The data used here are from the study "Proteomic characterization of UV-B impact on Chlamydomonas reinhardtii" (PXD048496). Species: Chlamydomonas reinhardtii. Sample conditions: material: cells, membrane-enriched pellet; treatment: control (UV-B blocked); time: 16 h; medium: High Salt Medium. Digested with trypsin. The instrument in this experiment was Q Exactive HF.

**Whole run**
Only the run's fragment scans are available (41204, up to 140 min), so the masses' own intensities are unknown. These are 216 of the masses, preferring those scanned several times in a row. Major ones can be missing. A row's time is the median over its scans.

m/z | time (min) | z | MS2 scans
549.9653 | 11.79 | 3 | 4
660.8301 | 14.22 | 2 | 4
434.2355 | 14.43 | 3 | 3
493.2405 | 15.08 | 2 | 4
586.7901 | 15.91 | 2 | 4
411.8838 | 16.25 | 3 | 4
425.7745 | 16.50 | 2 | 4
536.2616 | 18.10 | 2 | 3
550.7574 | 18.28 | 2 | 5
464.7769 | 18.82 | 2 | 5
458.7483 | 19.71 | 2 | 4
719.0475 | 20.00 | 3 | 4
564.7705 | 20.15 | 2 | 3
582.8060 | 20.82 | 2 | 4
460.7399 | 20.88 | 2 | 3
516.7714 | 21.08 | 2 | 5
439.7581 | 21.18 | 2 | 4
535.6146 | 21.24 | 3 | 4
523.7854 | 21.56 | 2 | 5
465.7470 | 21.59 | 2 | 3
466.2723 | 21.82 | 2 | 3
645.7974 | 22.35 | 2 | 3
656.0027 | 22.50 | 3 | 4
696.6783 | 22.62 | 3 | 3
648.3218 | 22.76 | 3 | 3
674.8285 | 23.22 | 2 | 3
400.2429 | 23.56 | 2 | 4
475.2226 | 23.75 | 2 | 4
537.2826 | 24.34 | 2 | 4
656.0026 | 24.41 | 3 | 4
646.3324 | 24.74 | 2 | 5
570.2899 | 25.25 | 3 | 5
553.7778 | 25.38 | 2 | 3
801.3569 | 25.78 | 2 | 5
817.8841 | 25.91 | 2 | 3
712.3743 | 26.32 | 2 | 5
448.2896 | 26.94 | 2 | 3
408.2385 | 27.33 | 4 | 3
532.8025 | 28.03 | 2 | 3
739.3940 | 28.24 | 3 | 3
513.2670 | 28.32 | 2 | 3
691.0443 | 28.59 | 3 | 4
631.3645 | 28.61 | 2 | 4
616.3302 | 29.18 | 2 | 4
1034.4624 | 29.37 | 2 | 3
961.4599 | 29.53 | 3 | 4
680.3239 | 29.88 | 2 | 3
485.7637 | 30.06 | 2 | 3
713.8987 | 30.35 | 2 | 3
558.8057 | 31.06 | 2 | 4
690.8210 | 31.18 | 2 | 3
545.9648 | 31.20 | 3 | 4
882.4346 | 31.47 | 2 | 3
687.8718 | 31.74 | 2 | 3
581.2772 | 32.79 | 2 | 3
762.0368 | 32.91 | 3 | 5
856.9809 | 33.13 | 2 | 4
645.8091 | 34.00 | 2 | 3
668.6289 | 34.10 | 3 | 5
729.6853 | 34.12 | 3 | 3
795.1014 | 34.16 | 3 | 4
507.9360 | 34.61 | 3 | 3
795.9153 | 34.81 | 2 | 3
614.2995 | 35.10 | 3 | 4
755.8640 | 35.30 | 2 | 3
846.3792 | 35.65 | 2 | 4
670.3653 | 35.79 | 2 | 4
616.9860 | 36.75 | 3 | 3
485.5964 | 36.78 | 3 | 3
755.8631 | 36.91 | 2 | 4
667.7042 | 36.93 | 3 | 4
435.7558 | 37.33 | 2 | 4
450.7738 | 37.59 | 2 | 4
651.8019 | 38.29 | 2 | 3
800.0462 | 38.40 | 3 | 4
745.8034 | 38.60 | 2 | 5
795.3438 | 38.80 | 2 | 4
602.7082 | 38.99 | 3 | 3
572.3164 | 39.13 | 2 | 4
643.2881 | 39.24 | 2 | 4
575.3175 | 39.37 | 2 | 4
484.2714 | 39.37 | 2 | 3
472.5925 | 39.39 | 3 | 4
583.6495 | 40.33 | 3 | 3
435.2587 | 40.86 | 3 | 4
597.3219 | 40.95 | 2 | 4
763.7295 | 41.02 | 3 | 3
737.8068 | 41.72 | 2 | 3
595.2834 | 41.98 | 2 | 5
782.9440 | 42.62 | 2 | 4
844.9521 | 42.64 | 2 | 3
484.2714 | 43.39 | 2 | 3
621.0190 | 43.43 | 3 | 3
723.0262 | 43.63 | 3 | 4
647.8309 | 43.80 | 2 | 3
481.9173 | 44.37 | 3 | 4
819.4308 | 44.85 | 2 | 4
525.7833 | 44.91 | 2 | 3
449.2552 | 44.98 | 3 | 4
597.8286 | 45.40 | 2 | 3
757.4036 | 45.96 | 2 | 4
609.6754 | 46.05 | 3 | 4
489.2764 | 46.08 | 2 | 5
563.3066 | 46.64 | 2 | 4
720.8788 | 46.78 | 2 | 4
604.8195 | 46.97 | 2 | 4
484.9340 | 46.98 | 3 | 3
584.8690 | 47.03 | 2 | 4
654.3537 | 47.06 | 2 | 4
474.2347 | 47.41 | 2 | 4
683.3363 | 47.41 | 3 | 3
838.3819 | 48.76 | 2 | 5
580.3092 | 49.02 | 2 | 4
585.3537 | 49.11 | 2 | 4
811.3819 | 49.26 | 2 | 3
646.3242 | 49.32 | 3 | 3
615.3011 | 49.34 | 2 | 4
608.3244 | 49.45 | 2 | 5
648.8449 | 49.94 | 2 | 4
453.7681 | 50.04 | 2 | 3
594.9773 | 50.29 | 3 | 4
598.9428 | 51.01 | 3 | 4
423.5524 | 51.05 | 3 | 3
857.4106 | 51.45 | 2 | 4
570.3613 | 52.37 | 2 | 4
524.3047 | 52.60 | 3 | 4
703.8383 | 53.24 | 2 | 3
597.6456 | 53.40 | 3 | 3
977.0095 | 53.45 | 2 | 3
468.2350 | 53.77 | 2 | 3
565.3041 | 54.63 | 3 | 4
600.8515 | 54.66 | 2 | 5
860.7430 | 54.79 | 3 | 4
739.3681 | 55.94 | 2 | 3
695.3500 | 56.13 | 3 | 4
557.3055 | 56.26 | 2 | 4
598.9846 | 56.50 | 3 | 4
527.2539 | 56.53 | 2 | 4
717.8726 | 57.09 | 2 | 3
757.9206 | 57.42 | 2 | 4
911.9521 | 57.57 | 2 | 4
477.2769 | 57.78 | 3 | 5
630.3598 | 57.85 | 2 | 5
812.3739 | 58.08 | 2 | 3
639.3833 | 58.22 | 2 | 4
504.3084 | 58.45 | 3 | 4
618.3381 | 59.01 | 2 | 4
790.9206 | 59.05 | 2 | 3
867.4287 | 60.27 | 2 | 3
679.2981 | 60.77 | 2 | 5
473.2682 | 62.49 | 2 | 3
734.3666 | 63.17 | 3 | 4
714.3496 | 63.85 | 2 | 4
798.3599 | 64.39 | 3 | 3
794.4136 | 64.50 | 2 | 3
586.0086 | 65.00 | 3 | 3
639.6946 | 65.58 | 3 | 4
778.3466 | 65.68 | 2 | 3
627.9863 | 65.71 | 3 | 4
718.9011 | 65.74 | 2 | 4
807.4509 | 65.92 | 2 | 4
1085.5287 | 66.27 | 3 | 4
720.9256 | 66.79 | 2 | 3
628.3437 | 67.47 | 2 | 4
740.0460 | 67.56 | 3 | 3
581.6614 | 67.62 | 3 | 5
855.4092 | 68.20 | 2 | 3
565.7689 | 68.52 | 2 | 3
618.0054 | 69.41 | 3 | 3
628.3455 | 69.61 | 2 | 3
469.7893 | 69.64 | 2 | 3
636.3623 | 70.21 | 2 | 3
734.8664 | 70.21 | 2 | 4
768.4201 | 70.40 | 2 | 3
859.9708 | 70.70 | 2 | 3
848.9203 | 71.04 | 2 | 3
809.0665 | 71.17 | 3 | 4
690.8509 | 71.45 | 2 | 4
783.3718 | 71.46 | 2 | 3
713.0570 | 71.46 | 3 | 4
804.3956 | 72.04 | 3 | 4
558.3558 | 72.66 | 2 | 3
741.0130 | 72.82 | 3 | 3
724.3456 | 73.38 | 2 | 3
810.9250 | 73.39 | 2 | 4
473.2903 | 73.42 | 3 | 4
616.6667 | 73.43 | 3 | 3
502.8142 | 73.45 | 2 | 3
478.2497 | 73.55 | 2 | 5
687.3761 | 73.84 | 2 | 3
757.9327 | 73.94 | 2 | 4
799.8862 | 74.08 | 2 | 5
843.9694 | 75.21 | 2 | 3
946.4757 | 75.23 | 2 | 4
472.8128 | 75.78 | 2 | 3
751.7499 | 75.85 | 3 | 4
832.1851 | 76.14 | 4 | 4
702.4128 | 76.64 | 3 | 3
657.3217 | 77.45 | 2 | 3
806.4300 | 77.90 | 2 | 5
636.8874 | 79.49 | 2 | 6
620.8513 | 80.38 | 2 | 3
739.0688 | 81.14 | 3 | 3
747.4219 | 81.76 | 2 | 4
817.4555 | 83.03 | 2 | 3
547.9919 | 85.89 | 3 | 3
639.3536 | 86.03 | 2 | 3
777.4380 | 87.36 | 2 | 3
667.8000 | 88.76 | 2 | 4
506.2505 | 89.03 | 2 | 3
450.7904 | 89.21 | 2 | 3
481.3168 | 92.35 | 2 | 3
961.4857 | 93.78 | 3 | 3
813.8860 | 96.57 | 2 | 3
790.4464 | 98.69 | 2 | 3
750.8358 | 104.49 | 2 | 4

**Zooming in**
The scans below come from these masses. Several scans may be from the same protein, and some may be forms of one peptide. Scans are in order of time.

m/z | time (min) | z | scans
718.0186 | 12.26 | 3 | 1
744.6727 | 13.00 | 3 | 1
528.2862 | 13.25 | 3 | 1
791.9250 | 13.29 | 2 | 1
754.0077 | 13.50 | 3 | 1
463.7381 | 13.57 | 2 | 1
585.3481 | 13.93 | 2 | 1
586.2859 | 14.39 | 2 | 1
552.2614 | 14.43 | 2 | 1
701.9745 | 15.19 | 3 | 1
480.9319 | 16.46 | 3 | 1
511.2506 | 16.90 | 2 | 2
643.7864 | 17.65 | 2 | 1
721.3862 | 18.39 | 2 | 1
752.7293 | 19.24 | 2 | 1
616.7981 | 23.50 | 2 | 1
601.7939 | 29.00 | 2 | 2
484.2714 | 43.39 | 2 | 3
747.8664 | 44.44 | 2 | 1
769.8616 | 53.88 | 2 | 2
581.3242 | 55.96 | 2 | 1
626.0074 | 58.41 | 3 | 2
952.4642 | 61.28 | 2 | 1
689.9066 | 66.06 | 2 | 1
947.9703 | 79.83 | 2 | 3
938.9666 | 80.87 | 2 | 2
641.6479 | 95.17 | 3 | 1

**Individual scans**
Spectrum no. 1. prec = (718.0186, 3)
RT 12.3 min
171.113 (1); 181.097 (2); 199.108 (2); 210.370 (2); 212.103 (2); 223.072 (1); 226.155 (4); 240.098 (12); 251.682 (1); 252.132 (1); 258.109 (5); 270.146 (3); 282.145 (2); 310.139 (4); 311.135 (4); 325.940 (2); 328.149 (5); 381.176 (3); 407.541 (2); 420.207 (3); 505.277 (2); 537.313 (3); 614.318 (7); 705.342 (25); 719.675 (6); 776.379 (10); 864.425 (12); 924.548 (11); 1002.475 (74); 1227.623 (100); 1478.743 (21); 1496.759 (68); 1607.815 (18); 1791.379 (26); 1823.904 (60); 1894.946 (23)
Labelled peaks: 420.207 -> y4 | 705.342 -> y7 +PST | 776.379 -> y8 +A | 1002.475 -> y10 +PE | 1227.623 -> y12 +PK | 614.318 -> y12++ | 1496.759 -> y15 +PAT | 1823.904 -> y18 +PTE | 1894.946 -> y19 +A | 258.109 -> b2 +EQ | 1478.743 -> y15-H2O | 240.098 -> b2-H2O | 311.135 -> b3-H2O | 171.113 -> internal-PT-CO | 181.097 -> internal-PT-H2O | 199.108 -> internal-PT | 226.155 -> internal-PK | 252.132 -> internal-APT-H2O | 270.146 -> internal-APT | 310.139 -> internal-PTE-H2O | 328.149 -> internal-PTE
Rank 1: EQAPTEPATPKPEAPSTSGEK
How sure: fairly confident
Lower-ranked matches: none in contention
From: Uncharacterized protein (CHLRE_12g501550v5, A0A2K3D376)

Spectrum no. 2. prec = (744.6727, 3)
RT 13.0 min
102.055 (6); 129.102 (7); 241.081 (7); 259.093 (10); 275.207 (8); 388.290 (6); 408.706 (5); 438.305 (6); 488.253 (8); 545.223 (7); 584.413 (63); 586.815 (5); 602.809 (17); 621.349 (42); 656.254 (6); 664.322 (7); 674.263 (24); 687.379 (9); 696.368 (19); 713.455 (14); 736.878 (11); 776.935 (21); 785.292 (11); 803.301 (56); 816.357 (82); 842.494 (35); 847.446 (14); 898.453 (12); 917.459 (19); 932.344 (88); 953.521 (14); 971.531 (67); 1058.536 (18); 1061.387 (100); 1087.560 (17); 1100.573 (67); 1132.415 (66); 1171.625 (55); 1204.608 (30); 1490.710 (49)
Labelled peaks: 275.207 -> y2 +KK | 388.290 -> y3 +I | 584.413 -> y5 +PV | 713.455 -> y6 +E | 842.494 -> y7 +E | 971.531 -> y8 +E | 1100.573 -> y9 +E | 1171.625 -> y10 +A | 545.223 -> b5 | 674.263 -> b6 +E | 803.301 -> b7 +E | 932.344 -> b8 +E | 1061.387 -> b9 +E | 1132.415 -> b10 +A | 129.102 -> y1-H2O | 953.521 -> y8-H2O | 656.254 -> b6-H2O | 785.292 -> b7-H2O | 241.081 -> internal-EE-H2O | 259.093 -> internal-EE | 438.305 -> internal-PVIK | 102.055 -> imm(E)
Rank 1: KADDDEEEEAEEEEPVIKK
How sure: confident
Lower-ranked matches: none in contention
From: RRM domain-containing protein (CHLRE_06g275100v5, A0A2K3DNK6)

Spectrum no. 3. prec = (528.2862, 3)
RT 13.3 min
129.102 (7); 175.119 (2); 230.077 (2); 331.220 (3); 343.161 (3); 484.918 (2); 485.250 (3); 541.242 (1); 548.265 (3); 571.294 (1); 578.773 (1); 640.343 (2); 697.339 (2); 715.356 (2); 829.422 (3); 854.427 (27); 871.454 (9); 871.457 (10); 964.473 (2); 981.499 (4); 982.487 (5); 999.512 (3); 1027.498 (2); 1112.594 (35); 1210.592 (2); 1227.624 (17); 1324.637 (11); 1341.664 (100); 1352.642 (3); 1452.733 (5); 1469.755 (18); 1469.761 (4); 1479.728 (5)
Labelled peaks: 175.119 -> y1 +R | 331.220 -> y2 +R | 871.454 -> y6 | 999.512 -> y7 +Q | 1112.594 -> y8 +I | 1227.624 -> y9 +D | 1341.664 -> y10 +N | 1469.761 -> y11 +K | 571.294 -> y4-NH3 | 854.427 -> y6-NH3 | 981.499 -> y7-H2O | 982.487 -> y7-NH3 | 1210.592 -> y9-NH3 | 1324.637 -> y10-NH3 | 1452.733 -> y11-NH3 | 230.077 -> internal-ND | 343.161 -> internal-NDI | 541.242 -> internal-PWQE | 697.339 -> internal-PWQER
Rank 1: LKNDIQPWQERR
How sure: confident
Lower-ranked matches: none in contention
From: Photosystem II CP43 reaction center protein (psbC, P10898)

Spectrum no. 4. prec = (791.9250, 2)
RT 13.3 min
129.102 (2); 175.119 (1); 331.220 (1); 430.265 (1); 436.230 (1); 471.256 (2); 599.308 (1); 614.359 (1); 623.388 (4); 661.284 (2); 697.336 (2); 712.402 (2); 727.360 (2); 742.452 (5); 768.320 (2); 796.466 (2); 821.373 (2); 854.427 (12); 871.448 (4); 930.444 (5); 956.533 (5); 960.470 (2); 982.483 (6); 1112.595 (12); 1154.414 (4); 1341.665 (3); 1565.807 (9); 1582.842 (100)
The same neutral mass as scan 3, in a different charge state and at about the same time. The peaks in common include scan 3's y1, y2, y6, y8 and y10.
Labelled peaks: 175.119 -> y1 +R | 331.220 -> y2 +R | 871.448 -> y6 | 436.230 -> y6++ | 1112.595 -> y8 +IQ | 1341.665 -> y10 +ND | 471.256 -> b4 | 712.402 -> b6 +IQ | 854.427 -> y6-NH3 | 982.483 -> y7-NH3 | 1582.842 -> prec
Rank 1: LKNDIQPWQERR
How sure: fairly confident
Lower-ranked matches: none in contention
From: Photosystem II CP43 reaction center protein (psbC, P10898)

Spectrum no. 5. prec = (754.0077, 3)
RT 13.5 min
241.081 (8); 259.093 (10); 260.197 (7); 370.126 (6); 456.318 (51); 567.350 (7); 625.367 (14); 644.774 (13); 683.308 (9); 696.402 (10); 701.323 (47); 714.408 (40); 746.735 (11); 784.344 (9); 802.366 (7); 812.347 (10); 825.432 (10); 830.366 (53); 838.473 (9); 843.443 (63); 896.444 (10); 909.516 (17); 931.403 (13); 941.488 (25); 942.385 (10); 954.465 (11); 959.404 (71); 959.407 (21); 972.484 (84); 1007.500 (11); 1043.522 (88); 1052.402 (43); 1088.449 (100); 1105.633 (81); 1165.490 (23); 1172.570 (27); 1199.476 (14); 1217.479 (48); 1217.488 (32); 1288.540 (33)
Labelled peaks: 260.197 -> y2 +IK | 456.318 -> y4 +PV | 714.408 -> y6 +EE | 843.443 -> y7 +E | 972.484 -> y8 +E | 1043.522 -> y9 +A | 1172.570 -> y10 +E | 701.323 -> b6 | 830.366 -> b7 +E | 959.407 -> b8 +E | 1088.449 -> b9 +E | 1217.488 -> b10 +E | 1288.540 -> b11 +A | 644.774 -> b11++ | 567.350 -> y5-H2O | 696.402 -> y6-H2O | 825.432 -> y7-H2O | 954.465 -> y8-H2O | 683.308 -> b6-H2O | 812.347 -> b7-H2O | 942.385 -> b8-NH3 | 1199.476 -> b10-H2O | 802.366 -> a7 | 241.081 -> internal-EE-H2O | 259.093 -> internal-EE
Rank 1: RKADDDEEEEAEEEEPVIK
How sure: confident
Lower-ranked matches: none in contention
From: RRM domain-containing protein (CHLRE_06g275100v5, A0A2K3DNK6)
Looks chimeric with: TTAEPVAAAAPAAAPAK (2+, m/z 754.41): 625.367 -> y7 | 838.473 -> y10 | 909.516 -> y11 | 1105.633 -> y13

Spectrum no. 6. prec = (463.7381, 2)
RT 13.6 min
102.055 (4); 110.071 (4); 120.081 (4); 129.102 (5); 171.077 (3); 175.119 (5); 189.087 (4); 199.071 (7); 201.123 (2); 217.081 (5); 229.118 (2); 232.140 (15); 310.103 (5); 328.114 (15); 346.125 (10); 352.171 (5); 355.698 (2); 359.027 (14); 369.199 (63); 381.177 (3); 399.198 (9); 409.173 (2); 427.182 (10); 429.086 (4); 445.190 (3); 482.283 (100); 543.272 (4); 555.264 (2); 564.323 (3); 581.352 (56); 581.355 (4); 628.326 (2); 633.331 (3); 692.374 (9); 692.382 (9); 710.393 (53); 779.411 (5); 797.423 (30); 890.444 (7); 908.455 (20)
Labelled peaks: 175.119 -> y1 +R | 232.140 -> y2 +G | 369.199 -> y3 +H | 482.283 -> y4 +I | 581.352 -> y5 +V | 710.393 -> y6 +E | 355.698 -> y6++ | 797.423 -> y7 +S | 217.081 -> b2 +ES | 346.125 -> b3 +E | 445.190 -> b4 +V | 352.171 -> y3-NH3 | 564.323 -> y5-NH3 | 692.382 -> y6-H2O | 779.411 -> y7-H2O | 199.071 -> b2-H2O | 328.114 -> b3-H2O | 427.182 -> b4-H2O | 102.055 -> a1 | 189.087 -> a2 | 201.123 -> internal-EV-CO | 229.118 -> internal-EV | 110.071 -> imm(H)
Rank 1: ESEVIHGR
How sure: confident
Lower-ranked matches: none in contention
From: Chlorophyll a-b binding protein, chloroplastic (Lhca1, Q05093)

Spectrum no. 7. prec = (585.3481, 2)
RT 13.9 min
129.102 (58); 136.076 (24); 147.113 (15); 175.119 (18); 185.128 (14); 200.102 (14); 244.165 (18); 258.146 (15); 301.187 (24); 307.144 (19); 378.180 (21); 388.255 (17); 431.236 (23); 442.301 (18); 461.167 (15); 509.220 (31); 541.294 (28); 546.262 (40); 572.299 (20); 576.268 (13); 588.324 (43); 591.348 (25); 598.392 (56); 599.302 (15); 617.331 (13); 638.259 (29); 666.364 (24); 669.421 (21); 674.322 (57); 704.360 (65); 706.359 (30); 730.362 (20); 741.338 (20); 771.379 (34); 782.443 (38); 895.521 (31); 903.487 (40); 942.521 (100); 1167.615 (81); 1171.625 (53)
Labelled peaks: 147.113 -> y1 +K | 388.255 -> y3 +LQ | 598.392 -> y5 +PL | 669.421 -> y6 +A | 942.521 -> y9 +DAS | 572.299 -> b6 | 782.443 -> b8 +PL | 895.521 -> b9 +L | 129.102 -> y1-H2O | 258.146 -> y2-NH3
Rank 1: KVDASAPLLQK
How sure: confident
Lower-ranked matches: none in contention
From: Uncharacterized protein (CHLRE_12g501550v5, A0A2K3D376)

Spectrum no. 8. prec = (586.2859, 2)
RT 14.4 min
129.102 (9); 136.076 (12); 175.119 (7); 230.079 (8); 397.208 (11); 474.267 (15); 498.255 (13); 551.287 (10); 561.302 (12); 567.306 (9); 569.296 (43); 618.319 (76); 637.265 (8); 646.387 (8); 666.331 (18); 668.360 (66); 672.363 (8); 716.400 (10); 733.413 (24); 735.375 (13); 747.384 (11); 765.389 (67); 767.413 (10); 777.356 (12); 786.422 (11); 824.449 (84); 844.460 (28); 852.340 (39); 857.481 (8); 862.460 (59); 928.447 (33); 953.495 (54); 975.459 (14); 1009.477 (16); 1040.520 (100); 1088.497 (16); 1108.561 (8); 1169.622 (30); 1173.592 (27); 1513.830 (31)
Labelled peaks: 397.208 -> y3 +SYK | 498.255 -> y4 +T | 569.296 -> y5 +A | 668.360 -> y6 +V | 824.449 -> y8 +GV | 953.495 -> y9 +E | 1040.520 -> y10 +S | 129.102 -> y1-H2O | 551.287 -> y5-H2O | 136.076 -> imm(Y)
Rank 1: MSEGVVATSYK
How sure: confident
Lower-ranked matches: none in contention
From: H/ACA ribonucleoprotein complex subunit (CHLRE_13g567850v5, A0A2K3CZF8)

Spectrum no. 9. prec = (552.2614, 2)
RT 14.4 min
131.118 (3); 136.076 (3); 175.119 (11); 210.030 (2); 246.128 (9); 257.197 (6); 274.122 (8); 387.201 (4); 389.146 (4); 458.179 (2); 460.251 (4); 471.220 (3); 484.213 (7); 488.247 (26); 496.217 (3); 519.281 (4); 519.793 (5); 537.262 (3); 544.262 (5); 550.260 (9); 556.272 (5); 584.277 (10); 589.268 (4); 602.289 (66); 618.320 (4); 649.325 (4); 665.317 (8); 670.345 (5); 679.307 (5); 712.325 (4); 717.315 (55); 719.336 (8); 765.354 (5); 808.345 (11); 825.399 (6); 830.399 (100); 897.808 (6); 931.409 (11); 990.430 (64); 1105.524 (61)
Labelled peaks: 175.119 -> y1 +R | 488.247 -> y4 +PSE | 602.289 -> y5 +N | 717.315 -> y6 +D | 830.399 -> y7 +L | 990.430 -> y8 +C[Carbamidomethyl] | 274.122 -> b2 +IC[Carbamidomethyl] | 471.220 -> y4-NH3 | 584.277 -> y5-H2O | 246.128 -> a2 | 389.146 -> internal-C[Carbamidomethyl]LD
Rank 1: IC[Carbamidomethyl]LDNPSER
How sure: confident
Lower-ranked matches: none in contention
From: Uncharacterized protein (CHLRE_24g755497v5, A0A2K3CN34)

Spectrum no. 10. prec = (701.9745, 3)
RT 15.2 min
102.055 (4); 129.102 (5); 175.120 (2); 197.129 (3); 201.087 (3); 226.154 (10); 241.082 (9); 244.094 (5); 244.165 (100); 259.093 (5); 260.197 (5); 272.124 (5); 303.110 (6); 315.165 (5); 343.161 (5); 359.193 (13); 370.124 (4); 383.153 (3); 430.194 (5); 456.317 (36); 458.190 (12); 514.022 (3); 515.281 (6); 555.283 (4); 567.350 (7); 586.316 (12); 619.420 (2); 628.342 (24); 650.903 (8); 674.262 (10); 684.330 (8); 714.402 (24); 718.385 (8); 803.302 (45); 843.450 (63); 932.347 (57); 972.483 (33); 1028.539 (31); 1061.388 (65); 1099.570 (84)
Relative to scan 2, the neutral mass is about 128.09 Da lighter. Shared peaks include that scan's b6, b7, b8 and b9. Shifted by that mass: that scan's y3 to 260.197 (y2 here), y5 to 456.317 (y4 here), y7 to 714.402 (y6 here), y8 to 843.450 (y7 here), y9 to 972.483 (y8 here).
Labelled peaks: 260.197 -> y2 +IK | 456.317 -> y4 +PV | 714.402 -> y6 +EE | 843.450 -> y7 +E | 972.483 -> y8 +E | 315.165 -> b3 +KAD | 430.194 -> b4 +D | 674.262 -> b6 +DE | 803.302 -> b7 +E | 932.347 -> b8 +E | 1061.388 -> b9 +E | 129.102 -> y1-H2O | 567.350 -> y5-H2O | 197.129 -> internal-PV | 201.087 -> internal-EA | 241.082 -> internal-EE-H2O | 259.093 -> internal-EE | 102.055 -> imm(E)
Rank 1: KADDDEEEEAEEEEPVIK
How sure: confident
Lower-ranked matches: none in contention
From: RRM domain-containing protein (CHLRE_06g275100v5, A0A2K3DNK6)

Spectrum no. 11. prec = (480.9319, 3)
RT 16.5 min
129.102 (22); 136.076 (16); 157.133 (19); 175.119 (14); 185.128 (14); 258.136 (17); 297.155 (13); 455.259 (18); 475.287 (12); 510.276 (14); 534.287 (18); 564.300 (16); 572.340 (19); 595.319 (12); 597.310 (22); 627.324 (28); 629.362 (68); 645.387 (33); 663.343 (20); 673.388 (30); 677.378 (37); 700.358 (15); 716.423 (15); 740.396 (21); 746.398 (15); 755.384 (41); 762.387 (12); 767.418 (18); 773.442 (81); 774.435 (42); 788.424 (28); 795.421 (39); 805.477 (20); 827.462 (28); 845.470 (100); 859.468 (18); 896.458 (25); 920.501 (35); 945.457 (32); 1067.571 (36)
Labelled peaks: 475.287 -> y5 | 572.340 -> y6 +P | 629.362 -> y7 +G | 455.259 -> b5 | 129.102 -> y1-H2O | 740.396 -> y8-NH3 | 1067.571 -> y12-H2O | 534.287 -> y12-H2O++ | 627.324 -> y14-NH3++ | 595.319 -> b7-H2O
Rank 1: LGANVASAQGPTGLGK
How sure: fairly confident
Lower-ranked matches: none in contention
From: Photosystem II CP43 reaction center protein (psbC, P10898)
Looks chimeric with: LAGEFDKLSTTQK (3+, m/z 479.93): 185.128 -> b2 | 564.300 -> y5 | 677.378 -> y6 | 805.477 -> y7 | 920.501 -> y8

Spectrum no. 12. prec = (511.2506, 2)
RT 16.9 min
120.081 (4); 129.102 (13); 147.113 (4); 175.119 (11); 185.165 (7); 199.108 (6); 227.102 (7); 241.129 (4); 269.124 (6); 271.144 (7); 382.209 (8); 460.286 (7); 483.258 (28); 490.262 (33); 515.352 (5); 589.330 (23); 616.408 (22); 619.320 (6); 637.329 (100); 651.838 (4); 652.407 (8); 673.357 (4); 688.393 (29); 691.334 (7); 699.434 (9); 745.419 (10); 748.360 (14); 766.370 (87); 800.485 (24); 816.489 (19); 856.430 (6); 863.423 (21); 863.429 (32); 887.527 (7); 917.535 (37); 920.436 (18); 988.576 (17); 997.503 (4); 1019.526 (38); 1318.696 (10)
Labelled peaks: 175.119 -> y1 +R | 490.262 -> y4 +SVE | 637.329 -> y5 +F | 766.370 -> y6 +E | 863.423 -> y7 +P | 920.436 -> y8 +G | 619.320 -> y5-H2O | 748.360 -> y6-H2O | 199.108 -> internal-PE-CO | 227.102 -> internal-PE | 120.081 -> imm(F)
Rank 1: TGPEFSVER
How sure: confident
Lower-ranked matches: none in contention
From: CREG-like beta-barrel domain-containing protein (CHLRE_12g520200v5, A8J605)
Looks chimeric with: LVDTNATKVESVVR (3+, m/z 510.96): 460.286 -> y4 | 589.330 -> y5 | 688.393 -> y6 | 816.489 -> y7 | 917.535 -> y8 | 988.576 -> y9 | 1318.696 -> y12

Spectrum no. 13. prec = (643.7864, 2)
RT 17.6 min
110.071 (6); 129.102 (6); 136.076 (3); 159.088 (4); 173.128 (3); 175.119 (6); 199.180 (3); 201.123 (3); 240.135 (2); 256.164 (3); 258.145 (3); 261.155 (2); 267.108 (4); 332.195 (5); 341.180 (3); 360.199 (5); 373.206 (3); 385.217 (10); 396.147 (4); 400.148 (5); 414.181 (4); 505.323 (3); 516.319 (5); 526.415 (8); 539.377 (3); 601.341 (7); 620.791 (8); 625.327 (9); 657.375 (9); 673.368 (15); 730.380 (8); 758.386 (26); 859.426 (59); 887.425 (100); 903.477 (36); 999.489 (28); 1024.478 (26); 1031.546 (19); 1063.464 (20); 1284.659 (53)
Labelled peaks: 400.148 -> y3 +HED | 385.217 -> b3 +LRD | 758.386 -> b6 +PFE | 887.425 -> b7 +E | 1024.478 -> b8 +H | 859.426 -> a7 | 110.071 -> imm(H)
Rank 1: LRDPFEEHED
How sure: fairly confident
Lower-ranked matches: none in contention
From: Protein PsbN (psbN, Q06480)

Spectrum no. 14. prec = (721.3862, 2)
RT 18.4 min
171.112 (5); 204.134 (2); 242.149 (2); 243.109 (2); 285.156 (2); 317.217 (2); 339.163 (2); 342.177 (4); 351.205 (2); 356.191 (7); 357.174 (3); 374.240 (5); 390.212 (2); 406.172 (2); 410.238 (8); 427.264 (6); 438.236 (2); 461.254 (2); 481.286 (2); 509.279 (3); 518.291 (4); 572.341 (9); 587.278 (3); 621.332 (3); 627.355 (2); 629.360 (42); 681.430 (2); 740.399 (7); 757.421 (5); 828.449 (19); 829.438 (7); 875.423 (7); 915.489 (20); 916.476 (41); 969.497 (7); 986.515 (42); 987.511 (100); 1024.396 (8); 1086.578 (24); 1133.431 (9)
Labelled peaks: 204.134 -> y2 +GK | 317.217 -> y3 +L | 374.240 -> y4 +G | 572.341 -> y6 +PT | 629.360 -> y7 +G | 829.438 -> y9 +AQ[Deamidated] | 916.476 -> y10 +S | 987.511 -> y11 +A | 1086.578 -> y12 +V | 171.112 -> b2 +LG | 242.149 -> b3 +A | 356.191 -> b4 +N | 740.399 -> y8-H2O | 969.497 -> y11-H2O | 339.163 -> b4-NH3 | 438.236 -> b5-NH3 | 509.279 -> b6-NH3 | 243.109 -> internal-GAN | 285.156 -> internal-ANV | 342.177 -> internal-GANV
Rank 1: LGANVASAQ[Deamidated]GPTGLGK
How sure: doubtful
Lower-ranked matches: LGAN[Deamidated]VASAQGPTGLGK [doubtful]
From: Photosystem II CP43 reaction center protein (psbC, P10898), if the peptide is right

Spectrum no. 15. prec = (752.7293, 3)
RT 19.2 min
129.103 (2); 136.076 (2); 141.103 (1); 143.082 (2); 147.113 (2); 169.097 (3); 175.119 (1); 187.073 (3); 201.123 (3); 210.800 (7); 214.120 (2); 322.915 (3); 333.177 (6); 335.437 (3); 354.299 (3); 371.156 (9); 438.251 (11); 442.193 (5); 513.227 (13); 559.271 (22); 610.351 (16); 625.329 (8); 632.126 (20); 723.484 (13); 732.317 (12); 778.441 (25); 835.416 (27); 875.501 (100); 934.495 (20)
Labelled peaks: 147.113 -> y1 +K | 610.351 -> y6 | 778.441 -> y8 +PA | 875.501 -> y9 +P | 438.251 -> y9++ | 143.082 -> b2 +AA | 214.120 -> b3 +A | 129.103 -> y1-H2O | 835.416 -> y19-H2O++ | 141.103 -> internal-AP-CO | 169.097 -> internal-AP | 187.073 -> internal-AD | 371.156 -> internal-PSAD | 442.193 -> internal-PSADA
Rank 1: AAAPASVSAPSADAAAAPPAPAPTPK with an M+1 precursor
How sure: tentative
Lower-ranked matches: none in contention
From: GYF domain-containing protein (CHLRE_09g396326v5, A0A2K3DEK7), if the peptide is right

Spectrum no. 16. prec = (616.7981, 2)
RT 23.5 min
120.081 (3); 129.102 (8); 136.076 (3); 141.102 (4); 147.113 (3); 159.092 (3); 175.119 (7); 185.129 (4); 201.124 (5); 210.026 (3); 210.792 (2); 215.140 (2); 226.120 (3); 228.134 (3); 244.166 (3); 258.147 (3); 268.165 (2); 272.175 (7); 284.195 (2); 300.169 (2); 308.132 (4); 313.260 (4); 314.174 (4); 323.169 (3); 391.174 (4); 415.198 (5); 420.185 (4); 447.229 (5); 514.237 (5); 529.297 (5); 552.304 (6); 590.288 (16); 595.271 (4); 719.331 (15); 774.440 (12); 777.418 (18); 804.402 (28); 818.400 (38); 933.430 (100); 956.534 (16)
Labelled peaks: 175.119 -> y1 +R | 590.288 -> y5 | 719.331 -> y6 +E | 818.400 -> y7 +V | 933.430 -> y8 +D | 300.169 -> b2 +LW | 415.198 -> b3 +D | 272.175 -> a2 | 159.092 -> imm(W)
Rank 1: LWDVETGQER
How sure: confident
Lower-ranked matches: none in contention
From: Dynein assembly factor with WD repeat domains 1 (DAW1, Q3Y8L7)

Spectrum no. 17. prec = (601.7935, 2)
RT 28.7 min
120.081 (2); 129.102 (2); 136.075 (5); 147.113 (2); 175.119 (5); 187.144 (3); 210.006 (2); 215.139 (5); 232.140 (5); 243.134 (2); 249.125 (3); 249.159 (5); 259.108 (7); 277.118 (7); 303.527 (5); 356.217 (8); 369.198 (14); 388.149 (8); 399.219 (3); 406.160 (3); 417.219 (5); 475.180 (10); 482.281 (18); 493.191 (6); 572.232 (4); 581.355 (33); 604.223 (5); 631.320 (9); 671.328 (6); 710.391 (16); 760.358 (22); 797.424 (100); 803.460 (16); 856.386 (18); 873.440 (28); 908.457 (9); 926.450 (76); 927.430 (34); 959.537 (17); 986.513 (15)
Relative to scan 6, this peptide measures about 276.11 Da heavier. Shared peaks include that scan's y1, y2, y3, y4, y5, y6 and y7. Moved by the same mass: that scan's b2 to 493.191 (b4 here).
Labelled peaks: 175.119 -> y1 +R | 232.140 -> y2 +G | 369.198 -> y3 +H | 482.281 -> y4 +I | 581.355 -> y5 +V | 710.391 -> y6 +E | 797.424 -> y7 +S | 399.219 -> y7++ | 277.118 -> b2 +[Formyl]-FT | 406.160 -> b3 +E | 493.191 -> b4 +S | 908.457 -> y8-H2O | 259.108 -> b2-H2O | 388.149 -> b3-H2O | 475.180 -> b4-H2O | 604.223 -> b5-H2O | 249.125 -> a2 | 120.081 -> imm(F)
Rank 1: [Formyl]-FTESEVIHGR
How sure: fairly confident
Lower-ranked matches: none in contention
From: Chlorophyll a-b binding protein, chloroplastic (Lhca1, Q05093)

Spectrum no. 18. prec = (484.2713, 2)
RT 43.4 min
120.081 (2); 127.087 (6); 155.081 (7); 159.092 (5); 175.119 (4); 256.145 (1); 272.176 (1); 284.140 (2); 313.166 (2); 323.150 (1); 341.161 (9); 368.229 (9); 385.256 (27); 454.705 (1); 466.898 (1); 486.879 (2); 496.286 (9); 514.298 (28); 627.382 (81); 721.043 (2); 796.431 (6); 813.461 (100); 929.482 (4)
Labelled peaks: 175.119 -> y1 +R | 385.256 -> y3 +PL | 514.298 -> y4 +E | 627.382 -> y5 +L | 813.461 -> y6 +W | 155.081 -> b2 +GP | 341.161 -> b3 +W | 368.229 -> y3-NH3 | 496.286 -> y4-H2O | 796.431 -> y6-NH3 | 323.150 -> b3-H2O | 127.087 -> a2 | 313.166 -> a3 | 256.145 -> internal-PW-CO | 284.140 -> internal-PW | 159.092 -> imm(W)
Rank 1: GPWLEPLR
How sure: confident
Lower-ranked matches: none in contention
From: Photosystem II CP43 reaction center protein (psbC, P10898)

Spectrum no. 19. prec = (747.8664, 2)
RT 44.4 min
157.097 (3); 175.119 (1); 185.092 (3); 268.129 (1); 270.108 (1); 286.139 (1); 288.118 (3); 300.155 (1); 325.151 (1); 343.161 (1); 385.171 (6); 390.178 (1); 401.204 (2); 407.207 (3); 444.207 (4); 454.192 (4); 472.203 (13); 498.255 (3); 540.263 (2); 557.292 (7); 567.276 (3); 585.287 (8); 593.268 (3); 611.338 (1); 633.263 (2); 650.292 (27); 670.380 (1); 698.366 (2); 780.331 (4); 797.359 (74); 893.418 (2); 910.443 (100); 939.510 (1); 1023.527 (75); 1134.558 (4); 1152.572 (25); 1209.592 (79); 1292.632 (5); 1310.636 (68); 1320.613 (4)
Labelled peaks: 175.119 -> y1 +R | 407.207 -> y3 +TM | 593.268 -> y5 +GE | 650.292 -> y6 +G | 797.359 -> y7 +F | 910.443 -> y8 +I | 1023.527 -> y9 +I | 1152.572 -> y10 +E | 1209.592 -> y11 +G | 1310.636 -> y12 +T | 185.092 -> b2 +SP | 286.139 -> b3 +T | 343.161 -> b4 +G | 472.203 -> b5 +E | 585.287 -> b6 +I | 698.366 -> b7 +I | 1320.613 -> b13 | 390.178 -> y3-NH3 | 633.263 -> y6-NH3 | 780.331 -> y7-NH3 | 893.418 -> y8-NH3 | 1134.558 -> y10-H2O | 1292.632 -> y12-H2O | 268.129 -> b3-H2O | 325.151 -> b4-H2O | 454.192 -> b5-H2O | 567.276 -> b6-H2O | 157.097 -> a2 | 444.207 -> a5 | 557.292 -> a6 | 670.380 -> a7 | 270.108 -> internal-TGE-H2O | 288.118 -> internal-TGE | 300.155 -> internal-GEI | 385.171 -> internal-PTGE | 401.204 -> internal-TGEI | 498.255 -> internal-PTGEI | 611.338 -> internal-PTGEII
Rank 1: SPTGEIIFGGETMR
How sure: confident
Lower-ranked matches: none in contention
From: Photosystem II CP43 reaction center protein (psbC, P10898)

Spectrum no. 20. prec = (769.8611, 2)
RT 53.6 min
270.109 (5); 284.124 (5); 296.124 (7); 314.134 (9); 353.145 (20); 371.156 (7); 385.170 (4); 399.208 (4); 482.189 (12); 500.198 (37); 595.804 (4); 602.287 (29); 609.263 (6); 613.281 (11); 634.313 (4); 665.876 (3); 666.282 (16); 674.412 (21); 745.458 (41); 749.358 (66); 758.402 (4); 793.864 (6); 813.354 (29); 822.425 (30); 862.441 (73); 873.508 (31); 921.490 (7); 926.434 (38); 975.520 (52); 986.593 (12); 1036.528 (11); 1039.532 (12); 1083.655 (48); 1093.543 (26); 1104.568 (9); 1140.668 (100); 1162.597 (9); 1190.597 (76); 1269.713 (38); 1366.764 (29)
Labelled peaks: 609.263 -> y5 | 666.282 -> y6 +G | 813.354 -> y7 +F | 926.434 -> y8 +I | 1039.532 -> y9 +I | 314.134 -> b3 +[Formyl]-SPT | 371.156 -> b4 +G | 500.198 -> b5 +E | 613.281 -> b6 +I | 602.287 -> y6-CH4SO | 749.358 -> y7-CH4SO | 862.441 -> y8-CH4SO | 975.520 -> y9-CH4SO | 1104.568 -> y10-CH4SO | 296.124 -> b3-H2O | 353.145 -> b4-H2O | 482.189 -> b5-H2O | 385.170 -> internal-PTGE
Rank 1: [Formyl]-SPTGEIIFGGETM[Oxidation]R
How sure: fairly confident
Lower-ranked matches: none in contention
From: Photosystem II CP43 reaction center protein (psbC, P10898)

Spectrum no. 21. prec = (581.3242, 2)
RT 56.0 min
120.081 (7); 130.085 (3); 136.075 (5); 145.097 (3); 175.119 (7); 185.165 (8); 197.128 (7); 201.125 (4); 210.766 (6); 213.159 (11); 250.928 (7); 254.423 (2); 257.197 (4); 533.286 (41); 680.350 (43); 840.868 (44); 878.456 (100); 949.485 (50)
Labelled peaks: 175.119 -> y1 +R | 533.286 -> y5 | 680.350 -> y6 +F | 878.456 -> y8 +PT | 949.485 -> y9 +A | 213.159 -> b2 +VL | 185.165 -> a2 | 120.081 -> imm(F)
Rank 1: VLAPTFPGFGR
How sure: confident
Lower-ranked matches: none in contention
From: Photolyase/cryptochrome alpha/beta domain-containing protein (CHLRE_13g586350v5, A0A2K3D0R8)

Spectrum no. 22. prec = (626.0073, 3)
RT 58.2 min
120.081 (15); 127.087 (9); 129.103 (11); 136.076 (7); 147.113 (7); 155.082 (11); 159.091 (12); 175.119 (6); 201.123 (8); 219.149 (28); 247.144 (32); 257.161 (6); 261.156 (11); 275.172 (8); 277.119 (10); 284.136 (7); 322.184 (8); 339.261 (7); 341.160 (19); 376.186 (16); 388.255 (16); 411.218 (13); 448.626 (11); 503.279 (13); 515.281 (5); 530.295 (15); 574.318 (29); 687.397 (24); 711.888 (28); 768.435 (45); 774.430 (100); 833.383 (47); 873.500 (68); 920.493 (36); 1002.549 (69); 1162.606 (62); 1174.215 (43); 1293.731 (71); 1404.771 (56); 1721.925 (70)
Against scan 18, this peptide measures about 908.47 Da heavier. Recurring here: that scan's b2 and b3. Shifted by that mass: scan 18's y3 to 1293.731 (y12 here), y6 to 1721.925 (y15 here).
Labelled peaks: 147.113 -> y1 +K | 261.156 -> y2 +N | 1293.731 -> y12 | 711.888 -> y13++ +E | 768.435 -> y14++ +L | 1721.925 -> y15 +W | 155.082 -> b2 +GP | 341.160 -> b3 +W | 129.103 -> y1-H2O | 1404.771 -> y13-H2O | 127.087 -> a2 | 159.091 -> imm(W)
Rank 1: GPWLEPLRGPNGLDLNK
How sure: fairly confident
Lower-ranked matches: none in contention
From: Photosystem II CP43 reaction center protein (psbC, P10898)
Looks chimeric with: VFEVSLADLQK (2+, m/z 624.84): 247.144 -> b2 | 275.172 -> y2 | 376.186 -> b3 | 388.255 -> y3 | 503.279 -> y4 | 574.318 -> y5 | 774.430 -> y7 | 873.500 -> y8 | 1002.549 -> y9

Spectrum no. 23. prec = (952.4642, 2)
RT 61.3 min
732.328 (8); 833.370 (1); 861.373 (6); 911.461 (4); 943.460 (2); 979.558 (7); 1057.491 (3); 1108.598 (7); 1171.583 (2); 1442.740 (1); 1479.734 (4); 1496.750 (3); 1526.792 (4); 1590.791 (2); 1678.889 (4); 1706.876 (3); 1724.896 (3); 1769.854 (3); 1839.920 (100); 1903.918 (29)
Labelled peaks: 1590.791 -> y13 | 732.328 -> b6 | 861.373 -> b7 +E | 1057.491 -> b9 +PV | 979.558 -> y9-CH4SO | 1108.598 -> y10-CH4SO | 1526.792 -> y13-CH4SO | 1496.750 -> b13-CH4SO | 1706.876 -> b15-CH4SO | 943.460 -> prec-H2O++ | 1903.918 -> prec
Rank 1: [Formyl]-GIDRFDEPVLSM[Oxidation]RPLD
How sure: doubtful
Lower-ranked matches: none in contention
From: Photosystem II CP43 reaction center protein (psbC, P10898), if the peptide is right

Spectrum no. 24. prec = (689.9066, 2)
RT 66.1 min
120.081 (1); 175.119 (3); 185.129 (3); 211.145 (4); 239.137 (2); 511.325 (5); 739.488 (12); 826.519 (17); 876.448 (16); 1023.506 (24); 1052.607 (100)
Labelled peaks: 175.119 -> y1 +R | 739.488 -> y6 | 826.519 -> y7 +S | 1052.607 -> y9 +PE | 185.129 -> b2 +LA | 211.145 -> internal-PL
Rank 1: LAAAPESPLQLLR
How sure: fairly confident
Lower-ranked matches: none in contention
From: Photolyase/cryptochrome alpha/beta domain-containing protein (CHLRE_13g586350v5, A0A2K3D0R8)

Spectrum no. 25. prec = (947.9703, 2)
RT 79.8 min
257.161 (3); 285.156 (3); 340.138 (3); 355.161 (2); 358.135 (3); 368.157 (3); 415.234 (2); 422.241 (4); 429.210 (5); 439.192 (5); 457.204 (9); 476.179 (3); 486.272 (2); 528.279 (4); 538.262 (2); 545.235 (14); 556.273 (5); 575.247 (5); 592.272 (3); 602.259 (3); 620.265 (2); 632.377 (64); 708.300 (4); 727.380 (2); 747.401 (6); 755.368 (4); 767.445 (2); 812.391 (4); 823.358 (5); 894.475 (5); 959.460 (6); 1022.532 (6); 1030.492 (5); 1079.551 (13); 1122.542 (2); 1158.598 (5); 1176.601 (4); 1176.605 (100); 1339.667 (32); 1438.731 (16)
Labelled peaks: 422.241 -> y4 | 632.377 -> y6 +PL | 747.401 -> y7 +D | 894.475 -> y8 +F | 1022.532 -> y10 +GA | 1079.551 -> y11 +G | 1176.605 -> y12 +P | 1339.667 -> y13 +Y | 1438.731 -> y14 +V | 358.135 -> b5 | 457.204 -> b6 +V | 556.273 -> b7 +V | 1158.598 -> y12-H2O | 439.192 -> b6-H2O | 538.262 -> b7-H2O | 429.210 -> a6 | 528.279 -> a7 | 285.156 -> internal-AGGV | 415.234 -> internal-PLGF | 486.272 -> internal-PLGFA | 545.235 -> internal-PGGAFD
Rank 1: GDAGGVVYPGGAFDPLGFAK
How sure: confident
Lower-ranked matches: none in contention
From: Chlorophyll a-b binding protein, chloroplastic (Lhca1, Q05093)

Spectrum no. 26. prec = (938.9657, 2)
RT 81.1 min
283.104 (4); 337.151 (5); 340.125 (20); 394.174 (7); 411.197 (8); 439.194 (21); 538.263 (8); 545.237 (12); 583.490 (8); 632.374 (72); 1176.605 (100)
Labelled peaks: 632.374 -> y6 | 1176.605 -> y12 | 283.104 -> b4 | 340.125 -> b5 +G | 439.194 -> b6 +V | 538.263 -> b7 +V | 411.197 -> a6 | 545.237 -> internal-PGGAFD
Rank 1: GD[Dehydrated]AGGVVYPGGAFDPLGFAK
How sure: doubtful
Lower-ranked matches: none in contention
From: Chlorophyll a-b binding protein, chloroplastic (Lhca1, Q05093), if the peptide is right

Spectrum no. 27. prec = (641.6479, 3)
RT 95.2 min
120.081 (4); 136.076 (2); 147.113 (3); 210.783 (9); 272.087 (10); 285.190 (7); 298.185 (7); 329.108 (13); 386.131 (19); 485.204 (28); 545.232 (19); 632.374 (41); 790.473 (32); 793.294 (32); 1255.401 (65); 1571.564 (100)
Labelled peaks: 147.113 -> y1 +K | 632.374 -> y6 | 272.087 -> b3 +[Formyl]-GDA | 329.108 -> b4 +G | 386.131 -> b5 +G | 485.204 -> b6 +V | 545.232 -> internal-PGGAFD | 120.081 -> imm(F) | 136.076 -> imm(Y)
Rank 1: [Formyl]-GDAGGVVYPGGAFDPLGFAK
How sure: tentative
Lower-ranked matches: none in contention
From: Chlorophyll a-b binding protein, chloroplastic (Lhca1, Q05093), if the peptide is right

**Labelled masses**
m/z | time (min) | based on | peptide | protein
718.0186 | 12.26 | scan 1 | EQAPTEPATPKPEAPSTSGEK | Uncharacterized protein (A0A2K3D376)
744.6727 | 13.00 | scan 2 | KADDDEEEEAEEEEPVIKK | RRM domain-containing protein (A0A2K3DNK6)
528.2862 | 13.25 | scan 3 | LKNDIQPWQERR | psbC
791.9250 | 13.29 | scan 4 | LKNDIQPWQERR | psbC
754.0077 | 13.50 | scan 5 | RKADDDEEEEAEEEEPVIK | RRM domain-containing protein (A0A2K3DNK6)
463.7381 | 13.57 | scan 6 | ESEVIHGR | Lhca1
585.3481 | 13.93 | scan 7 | KVDASAPLLQK | Uncharacterized protein (A0A2K3D376)
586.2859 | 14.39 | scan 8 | MSEGVVATSYK | H/ACA ribonucleoprotein complex subunit (A0A2K3CZF8)
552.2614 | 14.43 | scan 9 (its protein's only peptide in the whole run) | IC[Carbamidomethyl]LDNPSER | Uncharacterized protein (A0A2K3CN34) (rests on one peptide)
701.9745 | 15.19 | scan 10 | KADDDEEEEAEEEEPVIK | RRM domain-containing protein (A0A2K3DNK6)
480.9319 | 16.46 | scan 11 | LGANVASAQGPTGLGK | psbC
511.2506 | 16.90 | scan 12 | TGPEFSVER | CREG-like beta-barrel domain-containing protein (A8J605)
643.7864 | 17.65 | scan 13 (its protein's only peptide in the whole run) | LRDPFEEHED | psbN (rests on one peptide)
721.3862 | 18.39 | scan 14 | LGANVASAQ[Deamidated]GPTGLGK (only a guess) | psbC, if the peptide is right
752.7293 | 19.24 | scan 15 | AAAPASVSAPSADAAAAPPAPAPTPK with an M+1 precursor (uncertain) | GYF domain-containing protein (A0A2K3DEK7), if the peptide is right
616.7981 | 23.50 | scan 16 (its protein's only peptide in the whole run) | LWDVETGQER | DAW1 (rests on one peptide)
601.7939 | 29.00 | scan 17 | [Formyl]-FTESEVIHGR | Lhca1
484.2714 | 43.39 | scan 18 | GPWLEPLR | psbC
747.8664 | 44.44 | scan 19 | SPTGEIIFGGETMR | psbC
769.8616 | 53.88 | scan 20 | [Formyl]-SPTGEIIFGGETM[Oxidation]R | psbC
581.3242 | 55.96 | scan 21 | VLAPTFPGFGR | Photolyase/cryptochrome alpha/beta domain-containing protein (A0A2K3D0R8)
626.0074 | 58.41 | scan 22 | GPWLEPLRGPNGLDLNK | psbC
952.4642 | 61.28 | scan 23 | [Formyl]-GIDRFDEPVLSM[Oxidation]RPLD (only a guess) | psbC, if the peptide is right
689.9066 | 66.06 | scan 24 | LAAAPESPLQLLR | Photolyase/cryptochrome alpha/beta domain-containing protein (A0A2K3D0R8)
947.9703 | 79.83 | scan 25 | GDAGGVVYPGGAFDPLGFAK | Lhca1
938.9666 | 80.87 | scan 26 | GD[Dehydrated]AGGVVYPGGAFDPLGFAK (only a guess) | Lhca1, if the peptide is right
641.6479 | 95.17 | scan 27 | [Formyl]-GDAGGVVYPGGAFDPLGFAK (only a guess) | Lhca1, if the peptide is right

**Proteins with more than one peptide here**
- Scans 1 and 7: 2 peptides of Uncharacterized protein (CHLRE_12g501550v5, A0A2K3D376). These scans cover residues 35-55 and 60-70 of its 113 residues.
- Scans 2, 5 and 10: 3 peptides of RRM domain-containing protein (CHLRE_06g275100v5, A0A2K3DNK6). These scans cover residues 205-224 of its 519 residues.
- Scans 3, 4, 11, 18, 19, 20 and 22: 5 peptides of Photosystem II CP43 reaction center protein (psbC, P10898). These scans cover residues 312-327, 332-345 and 351-379 of its 461 residues. Scans 14 and 23 may belong here too.
- Scans 6, 17 and 25: 3 peptides of Chlorophyll a-b binding protein, chloroplastic (Lhca1, Q05093). These scans cover residues 74-83 and 146-165 of its 228 residues. Scans 26 and 27 may belong here too.
- Scans 21 and 24: 2 peptides of Photolyase/cryptochrome alpha/beta domain-containing protein (CHLRE_13g586350v5, A0A2K3D0R8). These scans cover residues 368-380 and 545-555 of its 804 residues.